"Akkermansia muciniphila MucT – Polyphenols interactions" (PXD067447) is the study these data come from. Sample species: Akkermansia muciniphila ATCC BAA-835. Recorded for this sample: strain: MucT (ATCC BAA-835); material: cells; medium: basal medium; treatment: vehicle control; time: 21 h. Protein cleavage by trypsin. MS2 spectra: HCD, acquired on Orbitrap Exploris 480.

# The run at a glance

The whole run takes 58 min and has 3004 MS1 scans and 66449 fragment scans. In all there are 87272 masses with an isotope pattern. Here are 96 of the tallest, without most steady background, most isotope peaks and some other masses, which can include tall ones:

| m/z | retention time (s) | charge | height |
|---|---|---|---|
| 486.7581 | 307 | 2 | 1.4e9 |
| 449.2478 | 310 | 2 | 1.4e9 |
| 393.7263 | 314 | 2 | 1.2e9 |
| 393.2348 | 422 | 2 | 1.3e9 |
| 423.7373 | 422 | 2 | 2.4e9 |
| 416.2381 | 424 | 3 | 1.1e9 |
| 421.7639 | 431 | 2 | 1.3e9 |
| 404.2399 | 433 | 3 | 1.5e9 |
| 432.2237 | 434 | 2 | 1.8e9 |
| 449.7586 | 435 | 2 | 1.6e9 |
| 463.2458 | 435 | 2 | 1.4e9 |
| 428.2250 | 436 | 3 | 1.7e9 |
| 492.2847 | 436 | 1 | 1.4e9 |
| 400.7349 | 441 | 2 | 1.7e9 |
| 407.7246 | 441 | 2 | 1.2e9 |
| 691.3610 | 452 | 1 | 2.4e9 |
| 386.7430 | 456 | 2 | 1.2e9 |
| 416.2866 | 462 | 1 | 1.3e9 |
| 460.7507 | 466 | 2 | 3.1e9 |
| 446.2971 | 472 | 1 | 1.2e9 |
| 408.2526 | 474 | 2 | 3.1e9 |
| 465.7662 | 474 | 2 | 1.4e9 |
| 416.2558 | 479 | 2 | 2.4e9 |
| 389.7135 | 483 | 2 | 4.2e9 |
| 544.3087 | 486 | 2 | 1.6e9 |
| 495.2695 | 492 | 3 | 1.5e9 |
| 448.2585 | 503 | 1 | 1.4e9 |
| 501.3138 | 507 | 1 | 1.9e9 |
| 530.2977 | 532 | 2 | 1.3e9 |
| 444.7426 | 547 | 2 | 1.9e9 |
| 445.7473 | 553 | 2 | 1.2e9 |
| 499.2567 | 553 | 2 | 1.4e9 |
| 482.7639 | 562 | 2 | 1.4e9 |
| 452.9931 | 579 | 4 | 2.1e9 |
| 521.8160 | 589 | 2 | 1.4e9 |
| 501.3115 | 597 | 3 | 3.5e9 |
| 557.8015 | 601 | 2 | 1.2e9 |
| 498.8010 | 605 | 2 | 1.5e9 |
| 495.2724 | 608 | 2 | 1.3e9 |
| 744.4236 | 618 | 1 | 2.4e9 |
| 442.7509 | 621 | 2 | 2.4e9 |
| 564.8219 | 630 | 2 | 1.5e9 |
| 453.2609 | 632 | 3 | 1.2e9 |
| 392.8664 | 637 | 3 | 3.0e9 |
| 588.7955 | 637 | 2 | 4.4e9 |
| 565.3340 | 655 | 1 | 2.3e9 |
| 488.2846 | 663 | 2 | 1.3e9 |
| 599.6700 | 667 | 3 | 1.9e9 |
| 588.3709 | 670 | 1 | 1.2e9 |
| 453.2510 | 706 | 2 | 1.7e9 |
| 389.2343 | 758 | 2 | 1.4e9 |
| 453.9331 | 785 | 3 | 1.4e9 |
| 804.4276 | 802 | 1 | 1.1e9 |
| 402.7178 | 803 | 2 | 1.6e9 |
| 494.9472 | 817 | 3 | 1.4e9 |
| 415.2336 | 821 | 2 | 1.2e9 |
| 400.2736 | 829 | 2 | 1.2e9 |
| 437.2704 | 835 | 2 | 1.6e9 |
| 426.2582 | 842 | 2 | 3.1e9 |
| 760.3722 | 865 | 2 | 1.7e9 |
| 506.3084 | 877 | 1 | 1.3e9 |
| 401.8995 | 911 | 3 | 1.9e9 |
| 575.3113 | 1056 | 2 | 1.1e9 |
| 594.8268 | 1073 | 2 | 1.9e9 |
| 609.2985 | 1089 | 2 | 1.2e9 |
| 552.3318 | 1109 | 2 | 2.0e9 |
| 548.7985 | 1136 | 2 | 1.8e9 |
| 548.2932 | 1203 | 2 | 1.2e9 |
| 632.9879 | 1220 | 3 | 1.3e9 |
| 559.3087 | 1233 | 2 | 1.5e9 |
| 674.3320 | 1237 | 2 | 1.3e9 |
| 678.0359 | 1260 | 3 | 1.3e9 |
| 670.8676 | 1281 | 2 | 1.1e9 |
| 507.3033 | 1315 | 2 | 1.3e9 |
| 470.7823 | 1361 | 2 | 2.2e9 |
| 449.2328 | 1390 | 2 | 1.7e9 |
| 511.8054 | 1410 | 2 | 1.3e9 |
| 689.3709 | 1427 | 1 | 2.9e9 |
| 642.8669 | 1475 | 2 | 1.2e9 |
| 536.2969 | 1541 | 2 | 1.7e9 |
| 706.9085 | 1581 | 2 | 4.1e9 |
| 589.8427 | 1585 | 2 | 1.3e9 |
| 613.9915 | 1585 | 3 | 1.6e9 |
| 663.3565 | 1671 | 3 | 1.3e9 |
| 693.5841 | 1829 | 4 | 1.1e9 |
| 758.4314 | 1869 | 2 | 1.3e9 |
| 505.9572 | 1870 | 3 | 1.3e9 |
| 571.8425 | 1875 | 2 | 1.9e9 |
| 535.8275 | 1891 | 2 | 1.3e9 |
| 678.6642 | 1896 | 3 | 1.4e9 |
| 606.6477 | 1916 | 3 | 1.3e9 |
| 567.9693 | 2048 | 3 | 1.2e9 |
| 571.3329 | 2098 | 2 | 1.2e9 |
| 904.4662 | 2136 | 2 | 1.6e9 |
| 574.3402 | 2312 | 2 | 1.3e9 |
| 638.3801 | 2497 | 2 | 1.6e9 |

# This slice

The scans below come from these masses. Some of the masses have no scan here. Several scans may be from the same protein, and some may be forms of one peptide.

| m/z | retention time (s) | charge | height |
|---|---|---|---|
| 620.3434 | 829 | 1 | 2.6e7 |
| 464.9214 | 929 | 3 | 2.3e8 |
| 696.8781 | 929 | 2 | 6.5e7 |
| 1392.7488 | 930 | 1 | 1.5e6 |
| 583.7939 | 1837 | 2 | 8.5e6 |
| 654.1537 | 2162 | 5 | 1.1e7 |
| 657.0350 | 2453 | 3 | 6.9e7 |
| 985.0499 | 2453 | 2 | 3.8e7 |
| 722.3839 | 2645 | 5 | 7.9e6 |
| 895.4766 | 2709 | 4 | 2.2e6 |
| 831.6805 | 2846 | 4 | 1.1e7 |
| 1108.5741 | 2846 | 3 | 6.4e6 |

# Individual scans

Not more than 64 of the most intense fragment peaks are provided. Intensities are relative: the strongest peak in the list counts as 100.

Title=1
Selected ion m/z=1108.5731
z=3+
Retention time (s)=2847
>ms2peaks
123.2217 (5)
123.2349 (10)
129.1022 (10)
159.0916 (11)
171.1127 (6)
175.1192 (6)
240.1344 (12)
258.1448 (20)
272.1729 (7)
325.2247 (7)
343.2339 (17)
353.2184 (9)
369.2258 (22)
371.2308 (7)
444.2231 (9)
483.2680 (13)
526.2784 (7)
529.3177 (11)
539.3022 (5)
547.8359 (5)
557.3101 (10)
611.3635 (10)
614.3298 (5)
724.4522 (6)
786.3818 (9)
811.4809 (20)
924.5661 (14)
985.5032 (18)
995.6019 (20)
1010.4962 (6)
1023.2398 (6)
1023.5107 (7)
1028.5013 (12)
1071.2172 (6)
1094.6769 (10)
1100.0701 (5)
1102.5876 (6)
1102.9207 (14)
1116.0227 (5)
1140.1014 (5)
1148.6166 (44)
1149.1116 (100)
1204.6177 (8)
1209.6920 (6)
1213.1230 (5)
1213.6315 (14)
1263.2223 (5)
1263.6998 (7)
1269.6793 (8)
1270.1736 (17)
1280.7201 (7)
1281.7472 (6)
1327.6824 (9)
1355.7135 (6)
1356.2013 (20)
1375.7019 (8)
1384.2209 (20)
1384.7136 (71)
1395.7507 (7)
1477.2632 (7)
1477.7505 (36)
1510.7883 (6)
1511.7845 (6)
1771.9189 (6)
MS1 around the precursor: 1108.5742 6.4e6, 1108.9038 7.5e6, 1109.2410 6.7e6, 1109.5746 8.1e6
Suggested sequence: IGSLWGGDLEPGGWKFLDDADVALSLKNPPR
Probability correct: 99%
Source protein: Pseudouridine synthase (Amuc_0242, B2UMD6)
Annotated peaks:
- imm(W), 159.09
- b2, 171.11
- y1, 175.12
- b3-H2O, 240.13
- b3, 258.14
- y2, 272.17
- a4, 343.23
- b4-H2O, 353.22
- y3, 369.23
- b4, 371.23
- GSLW internal, 444.22
- y4, 483.27
- PGGWK internal, 526.28
- a5, 529.32
- b5-H2O, 539.30
- y10^2+, 547.84
- b5, 557.31
- y5, 611.36
- b6, 614.33
- y6, 724.45
- b8, 786.38
- y7, 811.48
- y8, 924.57
- y9, 995.60
- b10-H2O, 1010.50
- b10, 1028.50
- y10, 1094.68
- y20^2+, 1100.07
- prec-H2O^3+, 1102.59
- prec-H2O^3+ iso1, 1102.92
- y21-NH3^2+, 1140.10
- y21^2+, 1148.62
- y21^2+ iso1, 1149.11
- y22-NH3^2+, 1204.62
- y11, 1209.69
- y22^2+, 1213.12
- y22^2+ iso1, 1213.63
- y12-NH3, 1263.70
- y23^2+, 1269.68
- y23^2+ iso1, 1270.17
- y12, 1280.72
- y25^2+, 1355.71
- y26-NH3^2+, 1375.70
- y26^2+, 1384.22
- y13, 1395.75
- y27^2+, 1477.26
- y14, 1510.79
- y14 iso1, 1511.78

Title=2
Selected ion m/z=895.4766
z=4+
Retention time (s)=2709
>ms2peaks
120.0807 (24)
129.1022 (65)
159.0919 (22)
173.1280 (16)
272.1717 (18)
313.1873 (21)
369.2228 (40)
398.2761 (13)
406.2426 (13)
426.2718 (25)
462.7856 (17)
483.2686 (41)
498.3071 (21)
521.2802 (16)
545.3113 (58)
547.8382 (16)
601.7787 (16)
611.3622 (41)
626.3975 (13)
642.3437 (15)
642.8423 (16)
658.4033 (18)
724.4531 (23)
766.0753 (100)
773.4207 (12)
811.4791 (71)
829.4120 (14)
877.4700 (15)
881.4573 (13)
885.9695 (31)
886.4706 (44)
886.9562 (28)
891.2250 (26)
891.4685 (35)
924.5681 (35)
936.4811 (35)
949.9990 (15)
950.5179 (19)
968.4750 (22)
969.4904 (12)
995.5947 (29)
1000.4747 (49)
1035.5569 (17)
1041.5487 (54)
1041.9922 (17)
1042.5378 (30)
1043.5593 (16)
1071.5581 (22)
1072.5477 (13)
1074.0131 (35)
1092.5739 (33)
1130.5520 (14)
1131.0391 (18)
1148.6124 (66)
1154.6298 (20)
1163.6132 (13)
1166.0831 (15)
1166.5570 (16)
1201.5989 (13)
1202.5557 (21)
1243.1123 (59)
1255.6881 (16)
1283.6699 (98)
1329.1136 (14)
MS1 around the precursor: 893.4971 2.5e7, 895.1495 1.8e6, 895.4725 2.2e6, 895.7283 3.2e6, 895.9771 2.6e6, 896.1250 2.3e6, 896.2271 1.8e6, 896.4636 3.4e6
Relative to scan 1, this peptide measures about 255.18 Da heavier. The peaks in common include that scan's y4, y5, y6, y7, y8, y9, y10^2+ and y21^2+. Moved by the same mass: that scan's b4 to 626.40 (b6 here), b8 to 1041.55 (b10 here), b10 to 1283.67 (b12 here).
Suggested sequence: VRIGSLWGGDLEPGGWKFLDDADVALSLKNPPR
Probability correct: 99%
Source protein: Pseudouridine synthase (Amuc_0242, B2UMD6)
Annotated peaks:
- b2-NH3^2+, 120.08
- imm(W), 159.09
- y2, 272.17
- y3, 369.22
- y7^2+, 406.24
- y8^2+, 462.79
- y4, 483.27
- y9^2+, 498.31
- b10^2+, 521.28
- y10^2+, 547.84
- y5, 611.36
- b6, 626.40
- b12^2+, 642.34
- b12^2+ iso1, 642.84
- y6, 724.45
- y21^3+, 766.08
- y7, 811.48
- y16-NH3^2+, 877.47
- y16^2+, 885.97
- y16^2+ iso1, 886.47
- prec-NH3^4+, 891.23
- prec-NH3^4+ iso1, 891.47
- y8, 924.57
- b18-H2O^2+, 969.49
- y9, 995.59
- b10, 1041.55
- y19^2+, 1071.56
- b20^2+, 1092.57
- y21^2+, 1148.61
- b11, 1154.63
- b23^2+, 1243.11
- a12, 1255.69
- b12, 1283.67

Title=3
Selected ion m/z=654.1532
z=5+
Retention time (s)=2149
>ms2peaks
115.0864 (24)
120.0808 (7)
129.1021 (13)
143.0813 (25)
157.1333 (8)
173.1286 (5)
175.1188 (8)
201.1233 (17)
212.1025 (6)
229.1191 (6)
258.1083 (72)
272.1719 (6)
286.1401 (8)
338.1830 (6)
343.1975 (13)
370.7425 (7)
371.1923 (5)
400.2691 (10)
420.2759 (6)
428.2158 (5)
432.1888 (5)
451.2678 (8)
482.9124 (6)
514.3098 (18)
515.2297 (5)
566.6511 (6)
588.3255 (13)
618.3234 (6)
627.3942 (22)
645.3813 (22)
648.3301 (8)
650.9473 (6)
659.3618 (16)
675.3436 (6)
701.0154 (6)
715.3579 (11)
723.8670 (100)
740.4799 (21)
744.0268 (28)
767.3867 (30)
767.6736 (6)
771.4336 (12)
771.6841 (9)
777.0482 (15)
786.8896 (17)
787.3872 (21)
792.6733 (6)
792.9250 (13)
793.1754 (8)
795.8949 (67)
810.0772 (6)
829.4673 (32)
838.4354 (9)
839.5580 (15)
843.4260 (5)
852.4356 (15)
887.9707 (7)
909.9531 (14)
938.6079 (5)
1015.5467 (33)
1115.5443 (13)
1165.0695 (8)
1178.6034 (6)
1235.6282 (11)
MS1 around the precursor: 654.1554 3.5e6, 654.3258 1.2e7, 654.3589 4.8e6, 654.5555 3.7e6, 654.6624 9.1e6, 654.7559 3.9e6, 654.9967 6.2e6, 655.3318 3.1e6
Suggested sequence: VTEKDFVKVDGRHMTPMEEVVVLLNKPR
Probability correct: 90%
Source protein: Pseudouridine synthase (Amuc_0242, B2UMD6)
Annotated peaks:
- imm(F), 120.08
- a2, 173.13
- y1, 175.12
- b2, 201.12
- y2, 272.17
- KVD internal, 343.20
- y6^2+, 370.74
- y3, 400.27
- y7^2+, 420.28
- y4, 514.31
- y5, 627.39
- b18^3+, 701.02
- y6, 740.48
- b19^3+, 744.03
- b20^3+, 777.05
- b21^3+, 810.08
- y8, 938.61
- b19^2+, 1115.54
- b20^2+, 1165.07
Looks chimeric with: AADLGSPNGYWGLAHLYR (3+), giving b2 143.08, b3 258.11, y2 338.18, b4 371.19, b5 428.22, y3 451.27, y4 588.33, y5 659.36, y7 829.47, y8 1015.55, y9 1178.60, y10 1235.63

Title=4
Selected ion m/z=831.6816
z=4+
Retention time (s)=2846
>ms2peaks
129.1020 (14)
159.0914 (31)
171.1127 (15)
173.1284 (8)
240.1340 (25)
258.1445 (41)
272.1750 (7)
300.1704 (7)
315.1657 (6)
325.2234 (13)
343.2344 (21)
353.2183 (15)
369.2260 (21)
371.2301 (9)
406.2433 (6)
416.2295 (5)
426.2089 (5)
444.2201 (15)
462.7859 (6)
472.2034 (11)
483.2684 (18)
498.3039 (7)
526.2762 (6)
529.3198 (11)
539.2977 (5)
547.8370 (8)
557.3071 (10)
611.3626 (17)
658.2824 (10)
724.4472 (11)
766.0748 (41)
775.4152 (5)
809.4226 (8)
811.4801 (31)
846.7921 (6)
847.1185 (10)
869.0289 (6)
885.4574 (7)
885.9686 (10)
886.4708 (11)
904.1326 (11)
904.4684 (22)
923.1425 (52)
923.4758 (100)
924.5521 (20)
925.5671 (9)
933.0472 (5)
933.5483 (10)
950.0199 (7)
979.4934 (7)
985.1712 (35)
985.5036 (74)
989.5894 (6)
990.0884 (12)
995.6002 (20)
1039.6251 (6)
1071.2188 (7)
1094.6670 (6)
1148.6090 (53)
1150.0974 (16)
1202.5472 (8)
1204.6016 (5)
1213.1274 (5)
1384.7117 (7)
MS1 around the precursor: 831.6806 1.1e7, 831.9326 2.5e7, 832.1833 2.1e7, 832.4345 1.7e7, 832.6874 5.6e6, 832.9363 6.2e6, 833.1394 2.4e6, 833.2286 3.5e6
Same neutral mass as scan 1, at another charge and at about the same time. Shared peaks include scan 1's y5, y6, y7, y9, y10, y10^2+, y21^2+ and y22^2+.
Suggested sequence: IGSLWGGDLEPGGWKFLDDADVALSLKNPPR
Probability correct: 99%
Source protein: Pseudouridine synthase (Amuc_0242, B2UMD6)
Annotated peaks:
- imm(W), 159.09
- b2, 171.11
- b3-H2O, 240.13
- b3, 258.14
- y2, 272.18
- LW internal, 300.17
- a4, 343.23
- b4-H2O, 353.22
- y3, 369.23
- b4, 371.23
- y7^2+, 406.24
- y8^2+, 462.79
- y4, 483.27
- y9^2+, 498.30
- PGGWK internal, 526.28
- b5-H2O, 539.30
- y10^2+, 547.84
- b5, 557.31
- y5, 611.36
- y6, 724.45
- y21^3+, 766.07
- y7, 811.48
- y23^3+, 846.79
- y16^2+, 885.97
- y16^2+ iso1, 886.47
- y25^3+, 904.13
- y25^3+ iso1, 904.47
- y26^3+, 923.14
- y26^3+ iso1, 923.48
- y17^2+, 950.02
- y27^3+, 985.17
- y27^3+ iso1, 985.50
- y9, 995.60
- y10, 1094.67
- y21^2+, 1148.61
- y22^2+, 1213.13

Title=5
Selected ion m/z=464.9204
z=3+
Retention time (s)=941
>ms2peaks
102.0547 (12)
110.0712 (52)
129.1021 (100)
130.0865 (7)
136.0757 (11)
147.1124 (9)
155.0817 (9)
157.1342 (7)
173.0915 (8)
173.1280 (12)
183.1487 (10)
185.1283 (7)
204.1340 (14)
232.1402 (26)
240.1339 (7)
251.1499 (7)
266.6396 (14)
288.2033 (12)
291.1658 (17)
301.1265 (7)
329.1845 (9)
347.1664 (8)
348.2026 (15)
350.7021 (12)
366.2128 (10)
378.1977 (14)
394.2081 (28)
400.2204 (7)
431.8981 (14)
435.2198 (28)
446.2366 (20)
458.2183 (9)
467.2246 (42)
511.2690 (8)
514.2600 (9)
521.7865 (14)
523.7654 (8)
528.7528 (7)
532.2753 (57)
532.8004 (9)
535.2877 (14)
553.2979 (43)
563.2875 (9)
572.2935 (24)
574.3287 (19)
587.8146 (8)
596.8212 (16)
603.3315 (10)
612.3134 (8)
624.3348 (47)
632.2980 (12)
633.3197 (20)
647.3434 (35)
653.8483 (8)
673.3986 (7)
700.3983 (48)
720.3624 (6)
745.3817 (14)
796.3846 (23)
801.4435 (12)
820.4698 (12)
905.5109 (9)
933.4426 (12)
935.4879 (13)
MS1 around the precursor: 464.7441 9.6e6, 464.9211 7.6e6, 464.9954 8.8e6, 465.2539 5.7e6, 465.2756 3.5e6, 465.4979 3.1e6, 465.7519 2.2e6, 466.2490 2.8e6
Suggested sequence: VTEKDFVKVDGR
Probability correct: 99%
Source protein: Pseudouridine synthase (Amuc_0242, B2UMD6)
Annotated peaks:
- imm(E), 102.05
- a2, 173.13
- y2, 232.14
- y3, 347.17
- y11^3+, 431.90
- y4, 446.24
- y5, 574.33
- y10-H2O^2+, 587.81
- y10^2+, 596.82
- y11^2+, 647.34
- y6, 673.40
- b6, 720.36
- y7, 820.47
- y8, 935.49
Looks chimeric with: EAIKEAAPLHYTPGSSGK (4+), giving y1 147.11, y2 204.13, y3 291.17, y4 378.20, y5 435.22, y6 532.28, y7 633.32, y8 796.38, y9 933.44

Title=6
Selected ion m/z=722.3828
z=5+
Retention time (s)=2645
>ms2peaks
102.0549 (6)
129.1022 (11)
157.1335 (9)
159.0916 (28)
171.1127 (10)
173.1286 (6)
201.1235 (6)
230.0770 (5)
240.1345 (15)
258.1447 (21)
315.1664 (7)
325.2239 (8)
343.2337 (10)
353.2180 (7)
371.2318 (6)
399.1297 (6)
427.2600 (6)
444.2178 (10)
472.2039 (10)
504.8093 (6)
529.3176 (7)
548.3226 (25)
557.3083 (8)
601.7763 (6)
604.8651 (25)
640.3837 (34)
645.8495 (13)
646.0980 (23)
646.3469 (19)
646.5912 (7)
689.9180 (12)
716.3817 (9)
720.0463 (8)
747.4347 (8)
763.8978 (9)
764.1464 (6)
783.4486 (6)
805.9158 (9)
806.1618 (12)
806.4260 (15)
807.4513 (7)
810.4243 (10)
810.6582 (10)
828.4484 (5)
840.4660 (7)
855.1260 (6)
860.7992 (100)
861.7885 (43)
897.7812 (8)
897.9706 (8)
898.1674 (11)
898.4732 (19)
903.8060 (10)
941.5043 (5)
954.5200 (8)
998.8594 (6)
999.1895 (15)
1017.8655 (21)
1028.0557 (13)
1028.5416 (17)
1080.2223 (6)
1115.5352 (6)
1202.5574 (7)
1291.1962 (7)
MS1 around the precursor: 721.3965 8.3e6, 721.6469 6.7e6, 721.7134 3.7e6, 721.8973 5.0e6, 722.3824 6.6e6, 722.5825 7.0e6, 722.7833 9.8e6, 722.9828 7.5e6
Against scan 1, this peptide measures about 284.18 Da heavier. Recurring here: scan 1's b2, b3, b4 and b5. Moved by the same mass, divided by the ion's charge: scan 1's y10^2+ to 689.92 (y12^2+ here).
Suggested sequence: IGSLWGGDLEPGGWKFLDDADVALSLKNPPRQR
Probability correct: 99%
Source protein: Pseudouridine synthase (Amuc_0242, B2UMD6)
Annotated peaks:
- imm(E), 102.05
- imm(W), 159.09
- b2, 171.11
- SL-CO internal, 173.13
- SL internal, 201.12
- GGD internal, 230.08
- b3-H2O, 240.13
- b3, 258.14
- a4, 343.23
- b4-H2O, 353.22
- b4, 371.23
- y11^3+, 427.26
- y8^2+, 504.81
- a5, 529.32
- y9^2+, 548.32
- b5, 557.31
- y10^2+, 604.87
- y11^2+, 640.38
- y12^2+, 689.92
- y13^2+, 747.43
- y22^3+, 828.45
- y15^2+, 840.47
- y23^3+, 860.80
- y16^2+, 897.97
- b17-H2O^2+, 898.47
- y24^3+, 903.81
- y25^3+, 941.50
- y17^2+, 954.52
- y27^3+, 998.86
- y27^3+ iso1, 999.19
- y28^3+, 1017.87
- y18^2+, 1028.06
- b21^2+, 1115.54

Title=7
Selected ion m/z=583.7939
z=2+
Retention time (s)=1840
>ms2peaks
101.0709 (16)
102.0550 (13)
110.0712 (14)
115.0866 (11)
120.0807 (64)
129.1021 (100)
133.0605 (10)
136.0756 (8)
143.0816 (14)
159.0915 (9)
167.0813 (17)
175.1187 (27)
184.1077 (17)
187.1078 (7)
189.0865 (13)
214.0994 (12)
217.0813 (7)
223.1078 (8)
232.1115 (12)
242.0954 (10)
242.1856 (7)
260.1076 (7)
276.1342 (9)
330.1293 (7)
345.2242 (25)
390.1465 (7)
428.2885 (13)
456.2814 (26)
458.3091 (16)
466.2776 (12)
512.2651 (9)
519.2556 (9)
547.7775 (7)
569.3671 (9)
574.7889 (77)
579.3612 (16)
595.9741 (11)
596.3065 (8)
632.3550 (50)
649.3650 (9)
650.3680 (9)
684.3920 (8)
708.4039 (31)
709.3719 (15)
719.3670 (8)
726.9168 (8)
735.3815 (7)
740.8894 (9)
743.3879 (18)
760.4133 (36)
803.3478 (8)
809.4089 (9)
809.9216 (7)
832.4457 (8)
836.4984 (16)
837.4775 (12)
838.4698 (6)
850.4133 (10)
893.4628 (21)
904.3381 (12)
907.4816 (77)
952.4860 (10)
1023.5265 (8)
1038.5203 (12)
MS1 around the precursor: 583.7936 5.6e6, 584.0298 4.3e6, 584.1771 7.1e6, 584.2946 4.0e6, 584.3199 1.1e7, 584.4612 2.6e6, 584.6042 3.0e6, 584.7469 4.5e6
Suggested sequence: QMFQC[+71.0371]LGLR
Probability correct: 90%
Source protein: Pseudouridine synthase (Amuc_0242, B2UMD6)
Annotated peaks:
- a1, 101.07
- imm(F), 120.08
- y1, 175.12
- a2, 232.11
- b2-H2O, 242.10
- b2, 260.11
- FQ internal, 276.13
- y3, 345.22
- b3-NH3, 390.15
- y4, 458.31
- prec-H2O^2+, 574.79
- y5, 632.36
- y6-NH3, 743.39
- y6, 760.41
- y7, 907.48
- y8, 1038.52

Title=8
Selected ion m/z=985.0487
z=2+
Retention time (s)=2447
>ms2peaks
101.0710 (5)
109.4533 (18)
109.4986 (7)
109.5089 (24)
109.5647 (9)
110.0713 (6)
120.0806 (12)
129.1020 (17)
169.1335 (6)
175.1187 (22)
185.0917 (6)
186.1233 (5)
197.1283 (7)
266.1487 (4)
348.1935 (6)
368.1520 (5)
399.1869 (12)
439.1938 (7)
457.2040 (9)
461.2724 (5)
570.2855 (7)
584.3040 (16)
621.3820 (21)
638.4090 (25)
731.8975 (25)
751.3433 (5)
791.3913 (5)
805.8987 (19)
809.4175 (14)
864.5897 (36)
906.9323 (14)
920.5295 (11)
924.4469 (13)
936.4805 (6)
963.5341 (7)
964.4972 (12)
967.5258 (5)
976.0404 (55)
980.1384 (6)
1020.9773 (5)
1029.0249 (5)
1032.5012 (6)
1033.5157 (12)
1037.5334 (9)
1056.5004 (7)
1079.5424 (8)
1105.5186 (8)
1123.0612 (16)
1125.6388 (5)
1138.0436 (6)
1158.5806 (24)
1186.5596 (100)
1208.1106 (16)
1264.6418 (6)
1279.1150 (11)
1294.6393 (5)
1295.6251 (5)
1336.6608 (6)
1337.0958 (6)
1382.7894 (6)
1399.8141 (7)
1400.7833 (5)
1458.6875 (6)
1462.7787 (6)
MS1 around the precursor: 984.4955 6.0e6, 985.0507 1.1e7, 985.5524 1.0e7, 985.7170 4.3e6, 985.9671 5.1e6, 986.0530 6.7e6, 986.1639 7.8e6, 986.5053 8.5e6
Suggested sequence: EAQGAIGTVYDLLPPRLR
Probability correct: 90%
Source protein: Pseudouridine synthase (Amuc_0242, B2UMD6)
Annotated peaks:
- imm(Q), 101.07
- y1, 175.12
- b4-H2O, 368.15
- b5-H2O, 439.19
- b5, 457.20
- b6, 570.29
- y10^2+, 621.38
- y5, 638.41
- b9-H2O, 809.42
- y7, 864.59
- y17^2+, 920.53
- prec-H2O^2+, 976.04
- b11, 1105.52
- y9-NH3, 1125.64
- y12-NH3, 1382.79
- y12, 1399.81

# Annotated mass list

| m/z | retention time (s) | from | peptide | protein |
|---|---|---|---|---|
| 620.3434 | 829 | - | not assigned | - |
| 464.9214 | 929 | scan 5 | VTEKDFVKVDGR | Pseudouridine synthase (B2UMD6) |
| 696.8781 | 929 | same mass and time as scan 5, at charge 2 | VTEKDFVKVDGR | Pseudouridine synthase (B2UMD6) |
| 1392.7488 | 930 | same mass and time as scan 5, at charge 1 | VTEKDFVKVDGR | Pseudouridine synthase (B2UMD6) |
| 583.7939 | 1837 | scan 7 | QMFQC[+71.0371]LGLR | Pseudouridine synthase (B2UMD6) |
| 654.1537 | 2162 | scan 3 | VTEKDFVKVDGRHMTPMEEVVVLLNKPR | Pseudouridine synthase (B2UMD6) |
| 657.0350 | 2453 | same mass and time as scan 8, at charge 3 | EAQGAIGTVYDLLPPRLR | Pseudouridine synthase (B2UMD6) |
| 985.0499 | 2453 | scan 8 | EAQGAIGTVYDLLPPRLR | Pseudouridine synthase (B2UMD6) |
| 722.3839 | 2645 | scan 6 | IGSLWGGDLEPGGWKFLDDADVALSLKNPPRQR | Pseudouridine synthase (B2UMD6) |
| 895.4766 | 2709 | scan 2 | VRIGSLWGGDLEPGGWKFLDDADVALSLKNPPR | Pseudouridine synthase (B2UMD6) |
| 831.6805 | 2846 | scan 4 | IGSLWGGDLEPGGWKFLDDADVALSLKNPPR | Pseudouridine synthase (B2UMD6) |
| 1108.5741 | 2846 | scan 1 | IGSLWGGDLEPGGWKFLDDADVALSLKNPPR | Pseudouridine synthase (B2UMD6) |

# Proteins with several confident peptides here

- Scans 1, 2, 3, 4, 5, 6, 7 and 8: 7 peptides of Pseudouridine synthase (Amuc_0242, B2UMD6). These scans cover residues 54-81, 88-105, 198-206 and 213-247 of its 467 residues.